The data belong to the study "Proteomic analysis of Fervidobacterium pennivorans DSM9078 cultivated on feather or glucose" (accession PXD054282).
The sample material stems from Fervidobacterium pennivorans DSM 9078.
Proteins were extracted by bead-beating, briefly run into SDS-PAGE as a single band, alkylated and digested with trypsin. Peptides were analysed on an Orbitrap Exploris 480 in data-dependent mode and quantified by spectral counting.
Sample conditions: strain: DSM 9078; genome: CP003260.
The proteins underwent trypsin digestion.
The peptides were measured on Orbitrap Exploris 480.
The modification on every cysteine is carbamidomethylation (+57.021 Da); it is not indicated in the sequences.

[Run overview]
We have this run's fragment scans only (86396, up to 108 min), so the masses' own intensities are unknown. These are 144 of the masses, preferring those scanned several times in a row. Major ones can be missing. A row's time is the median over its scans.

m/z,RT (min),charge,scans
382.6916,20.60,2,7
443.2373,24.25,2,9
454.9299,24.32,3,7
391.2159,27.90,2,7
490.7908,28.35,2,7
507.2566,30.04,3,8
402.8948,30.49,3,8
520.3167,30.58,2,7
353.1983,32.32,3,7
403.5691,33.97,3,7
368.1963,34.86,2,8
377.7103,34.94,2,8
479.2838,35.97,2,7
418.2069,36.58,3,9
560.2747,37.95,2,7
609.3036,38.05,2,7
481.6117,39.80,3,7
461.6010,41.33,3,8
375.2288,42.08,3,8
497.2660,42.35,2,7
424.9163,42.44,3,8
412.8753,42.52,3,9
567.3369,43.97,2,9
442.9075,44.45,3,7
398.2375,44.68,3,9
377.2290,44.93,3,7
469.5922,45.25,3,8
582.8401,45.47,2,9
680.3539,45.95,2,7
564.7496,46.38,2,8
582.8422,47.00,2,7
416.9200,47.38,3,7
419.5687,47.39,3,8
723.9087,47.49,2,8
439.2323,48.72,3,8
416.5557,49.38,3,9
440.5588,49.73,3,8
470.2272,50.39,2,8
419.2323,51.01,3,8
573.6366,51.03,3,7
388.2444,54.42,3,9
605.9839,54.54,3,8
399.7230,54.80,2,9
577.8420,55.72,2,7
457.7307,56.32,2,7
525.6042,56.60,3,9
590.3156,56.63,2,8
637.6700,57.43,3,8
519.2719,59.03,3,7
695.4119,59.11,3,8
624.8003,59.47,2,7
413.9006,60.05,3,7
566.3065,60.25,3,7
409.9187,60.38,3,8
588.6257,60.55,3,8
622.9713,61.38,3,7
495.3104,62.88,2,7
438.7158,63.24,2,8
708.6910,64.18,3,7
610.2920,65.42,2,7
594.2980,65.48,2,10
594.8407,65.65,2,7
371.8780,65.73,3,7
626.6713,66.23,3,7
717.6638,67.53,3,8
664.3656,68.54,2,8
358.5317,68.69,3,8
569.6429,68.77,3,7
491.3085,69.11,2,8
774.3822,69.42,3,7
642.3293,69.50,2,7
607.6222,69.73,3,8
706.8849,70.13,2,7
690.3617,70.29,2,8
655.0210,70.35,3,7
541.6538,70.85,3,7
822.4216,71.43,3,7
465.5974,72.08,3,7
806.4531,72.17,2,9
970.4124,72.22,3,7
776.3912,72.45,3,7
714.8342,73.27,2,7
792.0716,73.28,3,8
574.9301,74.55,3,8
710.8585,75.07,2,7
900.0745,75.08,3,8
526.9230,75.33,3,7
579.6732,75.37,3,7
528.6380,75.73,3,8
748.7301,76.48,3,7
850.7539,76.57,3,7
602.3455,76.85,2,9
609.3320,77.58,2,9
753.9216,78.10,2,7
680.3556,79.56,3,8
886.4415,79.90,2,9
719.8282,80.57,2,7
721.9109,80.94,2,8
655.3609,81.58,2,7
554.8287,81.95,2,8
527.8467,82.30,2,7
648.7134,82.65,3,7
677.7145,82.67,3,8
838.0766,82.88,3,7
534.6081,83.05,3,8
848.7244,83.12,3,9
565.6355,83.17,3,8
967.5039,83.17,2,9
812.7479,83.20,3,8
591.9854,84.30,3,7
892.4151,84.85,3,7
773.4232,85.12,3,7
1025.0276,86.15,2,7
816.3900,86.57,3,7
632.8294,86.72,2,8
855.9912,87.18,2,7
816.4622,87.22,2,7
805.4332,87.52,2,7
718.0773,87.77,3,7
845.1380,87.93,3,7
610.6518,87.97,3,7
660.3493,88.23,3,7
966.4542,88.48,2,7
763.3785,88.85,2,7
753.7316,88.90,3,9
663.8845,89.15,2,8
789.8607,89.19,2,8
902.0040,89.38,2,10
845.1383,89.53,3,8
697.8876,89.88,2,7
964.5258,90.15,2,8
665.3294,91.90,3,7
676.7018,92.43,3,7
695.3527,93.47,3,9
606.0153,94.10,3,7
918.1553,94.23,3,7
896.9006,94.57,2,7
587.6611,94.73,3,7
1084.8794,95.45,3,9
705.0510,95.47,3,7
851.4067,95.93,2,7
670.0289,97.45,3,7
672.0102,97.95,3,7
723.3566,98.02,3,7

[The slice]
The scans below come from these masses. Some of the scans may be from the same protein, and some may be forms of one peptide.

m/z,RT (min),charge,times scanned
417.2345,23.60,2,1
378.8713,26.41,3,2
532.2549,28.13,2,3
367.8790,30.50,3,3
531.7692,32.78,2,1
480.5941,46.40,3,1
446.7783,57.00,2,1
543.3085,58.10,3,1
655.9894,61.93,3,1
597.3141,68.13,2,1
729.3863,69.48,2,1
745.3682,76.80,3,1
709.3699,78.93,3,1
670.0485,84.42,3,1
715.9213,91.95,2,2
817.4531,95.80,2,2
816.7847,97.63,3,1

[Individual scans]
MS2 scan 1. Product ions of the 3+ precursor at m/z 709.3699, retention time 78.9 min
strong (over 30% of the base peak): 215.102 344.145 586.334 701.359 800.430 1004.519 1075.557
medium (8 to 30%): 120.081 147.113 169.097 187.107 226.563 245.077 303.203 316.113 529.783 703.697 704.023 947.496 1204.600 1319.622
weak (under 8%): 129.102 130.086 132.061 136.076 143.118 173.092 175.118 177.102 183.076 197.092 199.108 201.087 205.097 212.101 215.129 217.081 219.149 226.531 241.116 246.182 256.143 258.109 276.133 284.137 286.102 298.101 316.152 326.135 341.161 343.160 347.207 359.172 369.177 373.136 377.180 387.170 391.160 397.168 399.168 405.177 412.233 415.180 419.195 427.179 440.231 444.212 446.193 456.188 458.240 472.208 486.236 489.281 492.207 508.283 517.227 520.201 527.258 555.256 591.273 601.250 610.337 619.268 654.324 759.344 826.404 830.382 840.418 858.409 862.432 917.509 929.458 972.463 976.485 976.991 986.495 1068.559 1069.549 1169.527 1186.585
Candidate peptides: unidentified
Seems to contain ions of: VDEAGFVDPWGVK/2 at m/z 709.85, with 147.113: y(1), 215.102: b(2), 246.182: y(2), 303.203: y(3), 344.145: b(3), 415.180: b(4), 489.281: y(4), 586.334: y(5), 619.268: b(6), 701.359: y(6), 800.430: y(7), 947.496: y(8), 1004.519: y(9), 1075.557: y(10), 1204.600: y(11), 1319.622: y(12)

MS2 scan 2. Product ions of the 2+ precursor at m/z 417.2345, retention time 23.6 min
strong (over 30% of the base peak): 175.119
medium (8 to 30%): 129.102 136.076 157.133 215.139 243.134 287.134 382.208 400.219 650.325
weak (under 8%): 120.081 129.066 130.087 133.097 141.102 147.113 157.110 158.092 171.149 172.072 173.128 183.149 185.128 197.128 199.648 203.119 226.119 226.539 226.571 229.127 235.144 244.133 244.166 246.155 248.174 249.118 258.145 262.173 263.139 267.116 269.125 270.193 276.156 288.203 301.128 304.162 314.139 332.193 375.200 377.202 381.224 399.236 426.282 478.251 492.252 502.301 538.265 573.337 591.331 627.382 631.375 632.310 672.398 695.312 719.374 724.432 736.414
Candidate peptides:
* ELITTEK: 98%
Protein: Bifunctional NAD(P)H-hydrate repair enzyme (nnrE, H9UCX2)
Peak annotations: 129.102: y(1)-H2O, 130.087: y(1)-NH3, 147.113: y(1), 215.139: a(2), 243.134: b(2), 258.145: y(2)-H2O, 276.156: y(2), 377.202: y(3), 478.251: y(4), 591.331: y(5)

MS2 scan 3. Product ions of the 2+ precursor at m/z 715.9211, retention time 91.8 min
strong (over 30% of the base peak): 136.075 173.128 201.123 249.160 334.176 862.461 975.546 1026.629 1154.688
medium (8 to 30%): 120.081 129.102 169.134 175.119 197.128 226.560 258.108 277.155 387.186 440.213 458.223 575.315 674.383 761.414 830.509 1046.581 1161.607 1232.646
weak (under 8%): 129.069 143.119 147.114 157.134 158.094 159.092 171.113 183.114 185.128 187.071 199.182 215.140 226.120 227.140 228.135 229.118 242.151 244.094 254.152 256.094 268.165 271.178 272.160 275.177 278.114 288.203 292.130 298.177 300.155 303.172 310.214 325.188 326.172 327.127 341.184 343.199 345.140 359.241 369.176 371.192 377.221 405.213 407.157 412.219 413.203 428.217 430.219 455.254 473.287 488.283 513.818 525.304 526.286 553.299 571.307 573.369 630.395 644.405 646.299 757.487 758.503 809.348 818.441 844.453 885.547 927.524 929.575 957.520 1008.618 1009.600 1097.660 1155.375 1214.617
Candidate peptides:
* YIGAPVLSALSALR: 70%
* YIGAPVLSSLAALR: 15%
More than one sequence is compatible with the scan.
Peak annotations under the best match: 136.075: Imm-Y, 158.094: y(1)-NH3, 175.119: y(1), 226.120: int GAP, 242.151: int IGA, 249.160: a(2), 254.152: int LSA-H2O, 268.165: int APV, 271.178: y(2)-NH3, 272.160: int LSA, 277.155: b(2), 288.203: y(2), 310.214: int PVL, 325.188: int GAPV, 334.176: b(3), 343.199: int ALSA, 359.241: y(3), 377.221: a(4), 405.213: b(4), 513.818: y(10)^2, 630.395: y(6), 830.509: y(8), 929.575: y(9), 1008.618: y(10)-H2O, 1009.600: y(10)-NH3, 1026.629: y(10), 1097.660: y(11), 1154.688: y(12)

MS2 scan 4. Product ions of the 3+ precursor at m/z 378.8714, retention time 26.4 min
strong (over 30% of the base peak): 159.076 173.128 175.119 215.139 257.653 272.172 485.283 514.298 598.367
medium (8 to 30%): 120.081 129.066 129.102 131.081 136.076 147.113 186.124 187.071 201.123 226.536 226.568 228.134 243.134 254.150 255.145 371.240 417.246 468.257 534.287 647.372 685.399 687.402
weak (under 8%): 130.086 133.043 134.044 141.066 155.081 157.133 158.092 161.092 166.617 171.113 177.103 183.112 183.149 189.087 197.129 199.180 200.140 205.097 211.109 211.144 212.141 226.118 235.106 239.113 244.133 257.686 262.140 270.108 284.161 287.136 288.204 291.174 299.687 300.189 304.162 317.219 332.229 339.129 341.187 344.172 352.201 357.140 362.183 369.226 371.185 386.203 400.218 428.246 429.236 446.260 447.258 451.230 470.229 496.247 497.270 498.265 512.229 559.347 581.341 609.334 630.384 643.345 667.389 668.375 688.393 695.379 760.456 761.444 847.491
Candidate peptides:
* DATSIISDGKK: 90%
Protein: Bifunctional NAD(P)H-hydrate repair enzyme (nnrE, H9UCX2)
Peak annotations: 129.102: y(1)-H2O, 130.086: y(1)-NH3, 147.113: y(1), 159.076: a(2), 166.617: y(3)^2, 187.071: b(2), 270.108: b(3)-H2O, 332.229: y(3), 357.140: b(4)-H2O, 447.258: y(4), 470.229: b(5)-H2O, 534.287: y(5), 647.372: y(6), 760.456: y(7), 847.491: y(8)
Probable second peptide in the scan: ASLNVPR/2 at m/z 378.72, with 175.119: y(1), 272.172: y(2), 371.240: y(3), 386.203: b(4), 485.283: y(4), 598.367: y(5), 685.399: y(6)

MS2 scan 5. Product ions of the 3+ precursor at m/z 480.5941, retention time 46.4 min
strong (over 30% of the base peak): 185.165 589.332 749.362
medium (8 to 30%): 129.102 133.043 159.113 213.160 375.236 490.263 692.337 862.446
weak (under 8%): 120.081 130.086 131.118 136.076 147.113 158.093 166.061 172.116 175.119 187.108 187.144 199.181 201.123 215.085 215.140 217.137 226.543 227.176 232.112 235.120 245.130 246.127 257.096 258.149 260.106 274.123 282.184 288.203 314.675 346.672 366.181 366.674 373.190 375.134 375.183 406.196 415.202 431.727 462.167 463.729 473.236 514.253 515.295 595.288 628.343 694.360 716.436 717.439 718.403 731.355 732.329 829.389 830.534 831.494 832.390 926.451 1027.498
Candidate peptides:
* SVILTPHPGEFSR: 99%
Protein: Bifunctional NAD(P)H-hydrate repair enzyme (nnrE, H9UCX2)
Peak annotations: 120.081: Imm-F, 158.093: y(1)-NH3, 159.113: a(2), 175.119: y(1), 187.108: b(2), 282.184: b(3)-H2O, 346.672: y(6)^2, 406.196: y(7)-H2O^2, 415.202: y(7)^2, 463.729: y(8)^2, 514.253: y(9)^2, 595.288: y(5), 692.337: y(6), 829.389: y(7), 926.451: y(8), 1027.498: y(9)

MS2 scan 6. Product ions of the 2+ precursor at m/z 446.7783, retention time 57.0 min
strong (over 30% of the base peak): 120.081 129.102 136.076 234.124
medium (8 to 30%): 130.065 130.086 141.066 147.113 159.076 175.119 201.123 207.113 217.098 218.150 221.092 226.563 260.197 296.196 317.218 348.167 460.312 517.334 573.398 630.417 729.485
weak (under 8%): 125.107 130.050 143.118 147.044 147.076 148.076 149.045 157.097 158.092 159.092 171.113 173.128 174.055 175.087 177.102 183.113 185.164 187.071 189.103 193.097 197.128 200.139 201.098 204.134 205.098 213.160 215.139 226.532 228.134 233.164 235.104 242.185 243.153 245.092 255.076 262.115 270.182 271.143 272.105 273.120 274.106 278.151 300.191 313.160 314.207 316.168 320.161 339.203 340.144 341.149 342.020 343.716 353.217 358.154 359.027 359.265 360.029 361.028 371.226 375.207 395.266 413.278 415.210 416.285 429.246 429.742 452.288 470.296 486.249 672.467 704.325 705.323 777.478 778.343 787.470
Candidate peptides:
* YGVITVLK: 99%
Protein: Bifunctional NAD(P)H-hydrate repair enzyme (nnrE, H9UCX2)
Peak annotations: 129.102: y(1)-H2O, 130.086: y(1)-NH3, 136.076: Imm-Y, 147.113: y(1), 193.097: a(2), 221.092: b(2), 242.185: y(2)-H2O, 260.197: y(2), 270.182: int GVI, 296.196: int VIT-H2O, 314.207: int VIT, 320.161: b(3), 359.265: y(3), 371.226: int GVIT, 413.278: int VITV, 460.312: y(4), 573.398: y(5), 672.467: y(6), 729.485: y(7)
Probable second peptide in the scan: NFLTVVAK/2 at m/z 446.27, with 218.150: y(2), 317.218: y(3), 416.285: y(4), 517.334: y(5), 630.417: y(6)

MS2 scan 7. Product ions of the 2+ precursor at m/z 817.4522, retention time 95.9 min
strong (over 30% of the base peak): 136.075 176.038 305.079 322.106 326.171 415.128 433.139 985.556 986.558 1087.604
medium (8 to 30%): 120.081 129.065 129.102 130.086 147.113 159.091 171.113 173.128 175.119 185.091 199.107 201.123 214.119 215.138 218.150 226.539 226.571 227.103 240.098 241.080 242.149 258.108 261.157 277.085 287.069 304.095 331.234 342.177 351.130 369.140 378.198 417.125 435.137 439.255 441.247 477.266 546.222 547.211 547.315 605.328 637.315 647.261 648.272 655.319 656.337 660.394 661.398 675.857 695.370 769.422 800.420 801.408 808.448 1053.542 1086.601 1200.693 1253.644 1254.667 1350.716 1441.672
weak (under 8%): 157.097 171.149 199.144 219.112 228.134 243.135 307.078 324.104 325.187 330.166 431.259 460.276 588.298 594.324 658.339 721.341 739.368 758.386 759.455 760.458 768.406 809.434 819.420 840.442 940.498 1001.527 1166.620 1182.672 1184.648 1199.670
Candidate peptides:
* IGIPSLNMLTYGINK: 90%
Protein: Bifunctional NAD(P)H-hydrate repair enzyme (nnrE, H9UCX2)
Peak annotations: 129.102: y(1)-H2O, 130.086: y(1)-NH3, 136.075: Imm-Y, 147.113: y(1), 171.113: b(2), 261.157: y(2), 431.259: y(4), 594.324: y(5), 675.857: y(12)^2, 695.370: y(6), 808.448: y(7), 809.434: b(8)-NH3, 1053.542: y(9), 1166.620: y(10), 1253.644: y(11), 1350.716: y(12)

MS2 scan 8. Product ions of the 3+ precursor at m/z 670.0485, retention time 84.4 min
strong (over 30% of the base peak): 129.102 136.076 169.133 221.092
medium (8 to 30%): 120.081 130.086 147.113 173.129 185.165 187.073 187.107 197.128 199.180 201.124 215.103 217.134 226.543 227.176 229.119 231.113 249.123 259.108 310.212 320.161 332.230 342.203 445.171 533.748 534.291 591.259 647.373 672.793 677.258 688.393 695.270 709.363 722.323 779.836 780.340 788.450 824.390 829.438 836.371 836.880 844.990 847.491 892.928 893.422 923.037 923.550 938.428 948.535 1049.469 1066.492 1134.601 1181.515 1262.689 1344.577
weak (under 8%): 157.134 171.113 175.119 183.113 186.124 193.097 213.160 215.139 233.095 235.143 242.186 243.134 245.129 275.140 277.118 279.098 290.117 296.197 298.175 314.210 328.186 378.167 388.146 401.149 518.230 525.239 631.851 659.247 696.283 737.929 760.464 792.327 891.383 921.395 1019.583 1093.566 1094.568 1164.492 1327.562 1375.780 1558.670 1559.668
Against scan 4, this peptide measures about 873.53 Da heavier. Recurring here: scan 4's y(1), y(3), y(6), y(7) and y(8).
Candidate peptides:
* YGVITVLKDATSIISDGKK: 99%
Protein: Bifunctional NAD(P)H-hydrate repair enzyme (nnrE, H9UCX2)
Peak annotations: 129.102: y(1)-H2O, 130.086: y(1)-NH3, 136.076: Imm-Y, 147.113: y(1), 193.097: a(2), 221.092: b(2), 296.197: int VIT-H2O, 314.210: int VIT, 320.161: b(3), 332.230: y(3), 534.291: b(5), 631.851: y(12)^2, 647.373: y(6), 688.393: y(13)^2, 737.929: b(14)^2, 760.464: y(7), 788.450: y(15)^2, 844.990: y(16)^2, 847.491: y(8), 923.037: y(18)^2, 948.535: y(9), 1134.601: y(11), 1262.689: y(12), 1375.780: y(13)

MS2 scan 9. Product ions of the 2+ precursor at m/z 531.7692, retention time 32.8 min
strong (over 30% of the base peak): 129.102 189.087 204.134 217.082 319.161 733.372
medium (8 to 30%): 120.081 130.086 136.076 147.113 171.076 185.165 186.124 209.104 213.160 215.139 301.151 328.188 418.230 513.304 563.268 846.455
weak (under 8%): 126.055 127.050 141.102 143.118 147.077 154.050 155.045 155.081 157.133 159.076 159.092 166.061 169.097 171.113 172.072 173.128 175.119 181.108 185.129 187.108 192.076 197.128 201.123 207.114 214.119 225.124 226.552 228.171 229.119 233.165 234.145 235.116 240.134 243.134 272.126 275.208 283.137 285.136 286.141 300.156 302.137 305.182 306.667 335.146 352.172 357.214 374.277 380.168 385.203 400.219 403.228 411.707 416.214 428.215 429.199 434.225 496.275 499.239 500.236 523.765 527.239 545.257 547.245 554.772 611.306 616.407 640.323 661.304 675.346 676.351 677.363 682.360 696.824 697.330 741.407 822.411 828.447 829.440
Candidate peptides:
* SELGLEEASK: 99%
Protein: Bifunctional NAD(P)H-hydrate repair enzyme (nnrE, H9UCX2)
Peak annotations: 129.102: y(1)-H2O, 130.086: y(1)-NH3, 147.113: y(1), 189.087: a(2), 217.082: b(2), 234.145: y(2), 300.156: int ELG, 305.182: y(3), 416.214: y(4)-H2O, 429.199: int GLEE, 434.225: y(4), 545.257: y(5)-H2O, 563.268: y(5), 611.306: b(6)-H2O, 676.351: y(6), 733.372: y(7), 828.447: y(8)-H2O, 846.455: y(8)

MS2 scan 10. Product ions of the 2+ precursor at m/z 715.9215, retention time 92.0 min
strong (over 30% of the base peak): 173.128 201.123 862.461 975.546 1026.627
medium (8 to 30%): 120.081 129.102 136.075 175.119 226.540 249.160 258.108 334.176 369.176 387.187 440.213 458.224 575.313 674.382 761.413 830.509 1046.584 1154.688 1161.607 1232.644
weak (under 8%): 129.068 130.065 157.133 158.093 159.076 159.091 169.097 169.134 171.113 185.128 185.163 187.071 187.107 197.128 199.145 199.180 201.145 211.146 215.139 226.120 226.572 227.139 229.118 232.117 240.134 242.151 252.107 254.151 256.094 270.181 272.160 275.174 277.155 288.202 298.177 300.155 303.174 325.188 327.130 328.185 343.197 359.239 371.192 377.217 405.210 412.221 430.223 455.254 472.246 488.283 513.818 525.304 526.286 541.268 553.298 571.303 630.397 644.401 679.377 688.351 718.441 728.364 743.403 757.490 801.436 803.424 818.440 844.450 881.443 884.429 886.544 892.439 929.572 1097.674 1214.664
Candidate peptides:
* YIGAPVLSALSALR: 75%
* YIGAPVLSSLAALR: 15%
More than one sequence is compatible with the scan.
Peak annotations under the best match: 136.075: Imm-Y, 158.093: y(1)-NH3, 175.119: y(1), 226.120: int GAP, 242.151: int IGA, 249.160: a(2), 254.151: int LSA-H2O, 272.160: int LSA, 277.155: b(2), 288.202: y(2), 325.188: int GAPV, 334.176: b(3), 343.197: int ALSA, 359.239: y(3), 377.217: a(4), 405.210: b(4), 513.818: y(10)^2, 630.397: y(6), 830.509: y(8), 929.572: y(9), 1026.627: y(10), 1097.674: y(11), 1154.688: y(12)

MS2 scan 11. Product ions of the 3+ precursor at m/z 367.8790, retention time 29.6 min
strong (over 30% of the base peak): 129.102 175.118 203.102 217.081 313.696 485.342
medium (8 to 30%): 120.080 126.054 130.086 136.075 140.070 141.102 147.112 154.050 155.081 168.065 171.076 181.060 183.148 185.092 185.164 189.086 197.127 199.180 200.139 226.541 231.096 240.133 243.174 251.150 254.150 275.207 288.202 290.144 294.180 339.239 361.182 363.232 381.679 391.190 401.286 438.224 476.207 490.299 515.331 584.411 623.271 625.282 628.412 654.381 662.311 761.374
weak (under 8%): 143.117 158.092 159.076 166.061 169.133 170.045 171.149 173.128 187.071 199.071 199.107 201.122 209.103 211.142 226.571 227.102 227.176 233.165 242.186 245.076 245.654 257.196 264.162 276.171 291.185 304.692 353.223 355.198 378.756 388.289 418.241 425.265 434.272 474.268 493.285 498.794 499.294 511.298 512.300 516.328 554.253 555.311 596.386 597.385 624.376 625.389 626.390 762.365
Candidate peptides:
* SEEKLNIIR: 95%
Protein: Bifunctional NAD(P)H-hydrate repair enzyme (nnrE, H9UCX2)
Peak annotations: 158.092: y(1)-NH3, 175.118: y(1), 189.086: a(2), 199.071: b(2)-H2O, 217.081: b(2), 288.202: y(2), 378.756: y(6)^2, 401.286: y(3), 434.272: y(7)-H2O^2, 498.794: y(8)-H2O^2, 499.294: y(8)-H2O^2 13C, 515.331: y(4), 628.412: y(5)

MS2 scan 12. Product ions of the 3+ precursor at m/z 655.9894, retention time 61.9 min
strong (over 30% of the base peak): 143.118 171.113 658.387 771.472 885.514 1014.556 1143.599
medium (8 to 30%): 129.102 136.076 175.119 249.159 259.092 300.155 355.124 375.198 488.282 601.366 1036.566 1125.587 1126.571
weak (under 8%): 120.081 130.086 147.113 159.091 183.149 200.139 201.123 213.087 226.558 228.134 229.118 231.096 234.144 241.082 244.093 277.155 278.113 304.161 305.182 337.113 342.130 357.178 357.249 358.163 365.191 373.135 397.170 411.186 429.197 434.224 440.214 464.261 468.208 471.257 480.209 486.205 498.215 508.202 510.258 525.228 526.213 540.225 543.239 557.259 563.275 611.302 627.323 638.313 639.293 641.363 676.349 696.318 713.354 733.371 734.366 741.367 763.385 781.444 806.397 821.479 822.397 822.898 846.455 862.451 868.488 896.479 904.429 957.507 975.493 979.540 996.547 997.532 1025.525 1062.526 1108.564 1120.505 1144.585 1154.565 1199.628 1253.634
Compared with scan 9, this peptide measures about 903.42 Da heavier. Shared peaks include scan 9's y(1), y(2), y(3), y(4), y(6), y(7) and y(8). Shifted by that mass: scan 9's b(2) to 1120.505 (b(10) here).
Candidate peptides:
* HGGIVYNYSELGLEEASK: 90%
Protein: Bifunctional NAD(P)H-hydrate repair enzyme (nnrE, H9UCX2)
Peak annotations: 129.102: y(1)-H2O, 130.086: y(1)-NH3, 136.076: Imm-Y, 147.113: y(1), 234.144: y(2), 305.182: y(3), 365.191: b(4), 434.224: y(4), 464.261: b(5), 627.323: b(6), 676.349: y(6), 733.371: y(7), 741.367: b(7), 846.455: y(8), 904.429: b(8), 975.493: y(9), 1062.526: y(10), 1120.505: b(10)
Probable second peptide in the scan: IYGGTSTYLPIK/2 at m/z 656.86, with 277.155: b(2), 357.249: y(3), 821.479: y(7), 979.540: y(9), 1036.566: y(10), 1199.628: y(11)

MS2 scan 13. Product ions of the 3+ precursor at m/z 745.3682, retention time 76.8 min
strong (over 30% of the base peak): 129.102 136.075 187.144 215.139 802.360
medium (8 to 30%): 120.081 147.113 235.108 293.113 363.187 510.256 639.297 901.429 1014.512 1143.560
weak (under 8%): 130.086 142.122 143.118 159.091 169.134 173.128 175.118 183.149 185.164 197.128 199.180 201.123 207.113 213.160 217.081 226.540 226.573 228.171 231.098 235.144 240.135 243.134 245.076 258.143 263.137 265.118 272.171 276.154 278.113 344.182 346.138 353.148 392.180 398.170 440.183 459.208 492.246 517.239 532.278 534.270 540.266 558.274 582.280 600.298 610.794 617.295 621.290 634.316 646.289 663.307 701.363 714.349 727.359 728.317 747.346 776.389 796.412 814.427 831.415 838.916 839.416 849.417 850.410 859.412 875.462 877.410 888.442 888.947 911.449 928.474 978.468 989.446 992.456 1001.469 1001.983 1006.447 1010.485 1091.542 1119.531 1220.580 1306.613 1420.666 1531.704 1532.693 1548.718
Candidate peptides:
* TLEDVKQNYELVYEFSEK: 99%
Protein: Bifunctional NAD(P)H-hydrate repair enzyme (nnrE, H9UCX2)
Peak annotations: 120.081: Imm-F, 129.102: y(1)-H2O, 130.086: y(1)-NH3, 136.075: Imm-Y, 147.113: y(1), 185.164: int LV-CO, 187.144: a(2), 197.128: b(2)-H2O, 207.113: int FS-CO, 213.160: int LV, 215.139: b(2), 217.081: int SE, 228.171: int VK, 235.108: int FS, 235.144: int VY-CO, 243.134: int LE, 245.076: int ED, 258.143: y(2)-H2O, 263.137: int VY, 265.118: int YE-CO, 276.154: y(2), 278.113: int NY, 293.113: int YE, 344.182: b(3), 363.187: y(3), 392.180: int VYE, 440.183: int YEF, 459.208: b(4), 492.246: y(4)-H2O, 510.256: y(4), 534.270: int KQNY, 540.266: b(5)-H2O, 558.274: b(5), 610.794: b(10)^2, 621.290: y(5)-H2O, 639.297: y(5), 796.412: b(7)-H2O, 802.360: y(6), 814.427: b(7), 838.916: y(13)^2, 839.416: y(13)^2 13C, 888.442: y(14)^2, 888.947: y(14)^2 13C, 901.429: y(7), 911.449: b(8)-NH3, 928.474: b(8), 1001.469: y(16)-H2O^2, 1010.485: y(16)^2, 1014.512: y(8), 1091.542: b(9), 1143.560: y(9), 1220.580: b(10), 1306.613: y(10), 1420.666: y(11), 1531.704: y(12)-NH3, 1548.718: y(12)

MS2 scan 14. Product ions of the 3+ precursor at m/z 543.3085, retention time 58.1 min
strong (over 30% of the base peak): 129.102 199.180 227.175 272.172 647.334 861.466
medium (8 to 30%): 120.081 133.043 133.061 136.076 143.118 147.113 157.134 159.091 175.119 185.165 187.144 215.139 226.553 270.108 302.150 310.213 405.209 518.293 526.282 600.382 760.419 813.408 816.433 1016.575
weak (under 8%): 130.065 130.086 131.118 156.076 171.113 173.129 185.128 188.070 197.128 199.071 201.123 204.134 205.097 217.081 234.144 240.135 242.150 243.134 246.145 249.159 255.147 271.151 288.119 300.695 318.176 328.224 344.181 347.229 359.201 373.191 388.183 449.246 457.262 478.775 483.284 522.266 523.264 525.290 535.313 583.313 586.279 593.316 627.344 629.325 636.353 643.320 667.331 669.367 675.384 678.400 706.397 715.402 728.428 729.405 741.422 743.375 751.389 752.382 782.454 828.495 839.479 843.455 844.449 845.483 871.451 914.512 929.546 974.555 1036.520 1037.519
Candidate peptides: none found

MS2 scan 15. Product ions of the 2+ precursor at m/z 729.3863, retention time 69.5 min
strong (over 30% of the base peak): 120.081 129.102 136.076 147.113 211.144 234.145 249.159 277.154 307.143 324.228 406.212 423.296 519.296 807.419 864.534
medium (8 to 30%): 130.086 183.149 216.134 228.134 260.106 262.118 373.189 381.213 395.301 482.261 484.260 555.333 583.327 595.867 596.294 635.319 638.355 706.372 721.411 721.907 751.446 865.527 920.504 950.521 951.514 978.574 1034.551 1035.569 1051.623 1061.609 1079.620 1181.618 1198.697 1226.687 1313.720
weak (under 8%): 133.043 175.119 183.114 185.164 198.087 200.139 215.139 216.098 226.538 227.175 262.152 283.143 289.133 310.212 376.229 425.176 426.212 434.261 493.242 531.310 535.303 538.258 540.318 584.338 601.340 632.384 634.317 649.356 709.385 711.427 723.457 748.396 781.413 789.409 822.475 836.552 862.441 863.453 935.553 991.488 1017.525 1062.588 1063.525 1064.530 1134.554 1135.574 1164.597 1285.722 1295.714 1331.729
Candidate peptides:
* IYFNITGNTSLSK: 99%
Protein: Bifunctional NAD(P)H-hydrate repair enzyme (nnrE, H9UCX2)
Peak annotations: 120.081: Imm-F, 129.102: y(1)-H2O, 130.086: y(1)-NH3, 136.076: Imm-Y, 147.113: y(1), 216.134: y(2)-H2O, 234.145: y(2), 249.159: a(2), 277.154: b(2), 406.212: b(3)-H2O, 434.261: y(4), 535.303: y(5), 634.317: b(5)-NH3, 649.356: y(6), 706.372: y(7), 789.409: y(8)-H2O, 807.419: y(8), 920.504: y(9), 1017.525: y(10)-NH3, 1034.551: y(10), 1164.597: y(11)-NH3, 1181.618: y(11)

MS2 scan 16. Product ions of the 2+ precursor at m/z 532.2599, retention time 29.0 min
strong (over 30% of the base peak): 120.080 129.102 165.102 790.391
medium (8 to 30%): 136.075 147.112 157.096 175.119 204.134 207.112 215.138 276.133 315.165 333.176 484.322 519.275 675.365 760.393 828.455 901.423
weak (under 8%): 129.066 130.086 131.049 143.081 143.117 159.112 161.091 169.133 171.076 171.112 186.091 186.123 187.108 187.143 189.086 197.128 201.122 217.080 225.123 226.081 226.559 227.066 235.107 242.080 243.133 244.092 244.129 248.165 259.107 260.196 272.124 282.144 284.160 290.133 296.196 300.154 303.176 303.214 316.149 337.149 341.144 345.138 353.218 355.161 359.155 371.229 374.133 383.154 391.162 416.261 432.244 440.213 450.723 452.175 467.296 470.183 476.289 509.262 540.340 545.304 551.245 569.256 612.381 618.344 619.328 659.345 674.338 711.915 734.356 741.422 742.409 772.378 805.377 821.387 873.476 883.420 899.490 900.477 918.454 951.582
Candidate peptides:
* EISDEELTK: 80%
Protein: Bifunctional NAD(P)H-hydrate repair enzyme (nnrE, H9UCX2), if the peptide is right
Peak annotations: 129.102: y(1)-H2O, 130.086: y(1)-NH3, 147.112: y(1), 215.138: a(2), 225.123: b(2)-H2O, 243.133: b(2), 619.328: y(5), 734.356: y(6), 821.387: y(7)
Probable second peptide in the scan: YASEQPLVR/2 at m/z 531.78, with 175.119: y(1), 235.107: b(2), 484.322: y(4), 612.381: y(5), 741.422: y(6), 828.455: y(7), 899.490: y(8)

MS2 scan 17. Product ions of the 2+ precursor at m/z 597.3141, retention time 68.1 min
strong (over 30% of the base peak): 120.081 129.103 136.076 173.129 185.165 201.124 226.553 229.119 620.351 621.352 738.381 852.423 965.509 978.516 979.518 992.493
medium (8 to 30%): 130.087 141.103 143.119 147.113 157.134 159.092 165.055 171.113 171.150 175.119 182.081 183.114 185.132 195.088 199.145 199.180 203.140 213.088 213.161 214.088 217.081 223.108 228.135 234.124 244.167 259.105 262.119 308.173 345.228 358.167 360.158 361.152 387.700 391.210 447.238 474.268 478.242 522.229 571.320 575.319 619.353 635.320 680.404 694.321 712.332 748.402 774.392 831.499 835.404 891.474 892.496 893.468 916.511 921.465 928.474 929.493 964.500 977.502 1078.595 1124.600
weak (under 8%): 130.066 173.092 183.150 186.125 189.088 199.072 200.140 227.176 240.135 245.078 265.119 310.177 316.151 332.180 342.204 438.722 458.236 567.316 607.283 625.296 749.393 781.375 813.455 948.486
Candidate peptides:
* DLLNYTEAVR: 99%
Protein: Bifunctional NAD(P)H-hydrate repair enzyme (nnrE, H9UCX2)
Peak annotations: 136.076: Imm-Y, 175.119: y(1), 201.124: a(2), 229.119: b(2), 342.204: b(3), 345.228: y(3), 474.268: y(4), 575.319: y(5), 738.381: y(6), 835.404: y(7)-NH3, 852.423: y(7), 948.486: y(8)-NH3, 965.509: y(8), 1078.595: y(9)

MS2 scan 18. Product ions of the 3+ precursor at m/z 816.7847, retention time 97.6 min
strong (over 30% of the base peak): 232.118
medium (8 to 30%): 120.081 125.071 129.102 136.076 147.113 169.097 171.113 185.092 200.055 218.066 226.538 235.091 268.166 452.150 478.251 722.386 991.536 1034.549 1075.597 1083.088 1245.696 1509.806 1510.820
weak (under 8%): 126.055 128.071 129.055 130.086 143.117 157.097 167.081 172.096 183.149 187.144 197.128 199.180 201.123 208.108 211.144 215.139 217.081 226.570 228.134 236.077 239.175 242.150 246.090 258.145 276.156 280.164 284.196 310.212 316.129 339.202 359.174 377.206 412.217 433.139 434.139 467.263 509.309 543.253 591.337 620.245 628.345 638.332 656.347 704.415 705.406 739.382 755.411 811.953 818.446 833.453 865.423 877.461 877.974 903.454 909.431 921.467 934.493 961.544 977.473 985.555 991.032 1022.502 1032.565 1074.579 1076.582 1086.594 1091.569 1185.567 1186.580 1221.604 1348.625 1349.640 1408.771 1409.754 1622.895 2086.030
Compared with scan 7, the neutral mass is about 814.44 Da heavier. Recurring here: scan 7's b(2) and y(1). Moved by the same mass: scan 7's y(2) to 1075.597 (y(9) here), y(4) to 1245.696 (y(11) here), y(5) to 1408.771 (y(12) here), y(6) to 1509.806 (y(13) here), y(7) to 1622.895 (y(14) here).
Candidate peptides:
* IGIPSLNMLTYGINKELITTEK: 99%
Protein: Bifunctional NAD(P)H-hydrate repair enzyme (nnrE, H9UCX2)
Peak annotations: 129.102: y(1)-H2O, 130.086: y(1)-NH3, 136.076: Imm-Y, 143.117: a(2), 147.113: y(1), 171.113: b(2), 258.145: y(2)-H2O, 268.166: int GIP, 276.156: y(2), 284.196: b(3), 359.174: int LNM, 377.206: y(3), 412.217: int PSLN, 478.251: y(4), 591.337: y(5), 704.415: y(6), 722.386: y(19)^3, 755.411: y(13)^2, 811.953: y(14)^2, 833.453: y(7), 877.461: y(15)^2, 934.493: y(16)^2, 961.544: y(8), 991.032: y(17)^2, 991.536: y(17)^2 13C, 1034.549: y(18)^2, 1074.579: y(19)-NH3^2, 1075.597: y(9), 1083.088: y(19)^2, 1245.696: y(11), 1408.771: y(12), 1509.806: y(13), 1510.820: y(13) 13C, 1622.895: y(14)

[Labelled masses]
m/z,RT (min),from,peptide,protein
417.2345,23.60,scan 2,ELITTEK,nnrE
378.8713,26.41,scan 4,DATSIISDGKK,nnrE
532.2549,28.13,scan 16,EISDEELTK (uncertain),"nnrE, if the peptide is right"
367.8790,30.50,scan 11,SEEKLNIIR,nnrE
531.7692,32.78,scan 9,SELGLEEASK,nnrE
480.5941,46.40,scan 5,SVILTPHPGEFSR,nnrE
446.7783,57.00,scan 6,YGVITVLK,nnrE
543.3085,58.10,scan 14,unassigned,-
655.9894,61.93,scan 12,HGGIVYNYSELGLEEASK,nnrE
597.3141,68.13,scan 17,DLLNYTEAVR,nnrE
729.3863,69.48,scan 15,IYFNITGNTSLSK,nnrE
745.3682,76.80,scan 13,TLEDVKQNYELVYEFSEK,nnrE
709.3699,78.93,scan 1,unassigned,-
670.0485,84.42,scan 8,YGVITVLKDATSIISDGKK,nnrE
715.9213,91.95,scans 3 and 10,YIGAPVLSALSALR (uncertain),-
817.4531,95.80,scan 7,IGIPSLNMLTYGINK,nnrE
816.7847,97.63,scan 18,IGIPSLNMLTYGINKELITTEK,nnrE

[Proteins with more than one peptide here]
- Scans 2, 4, 5, 6, 7, 8, 9, 11, 12, 13, 15, 17 and 18: 13 peptides of Bifunctional NAD(P)H-hydrate repair enzyme (nnrE, H9UCX2). These scans cover residues 70-79, 101-118, 211-232, 335-343, 377-389 and 394-443 of its 508 residues. Scan 16 may belong here too.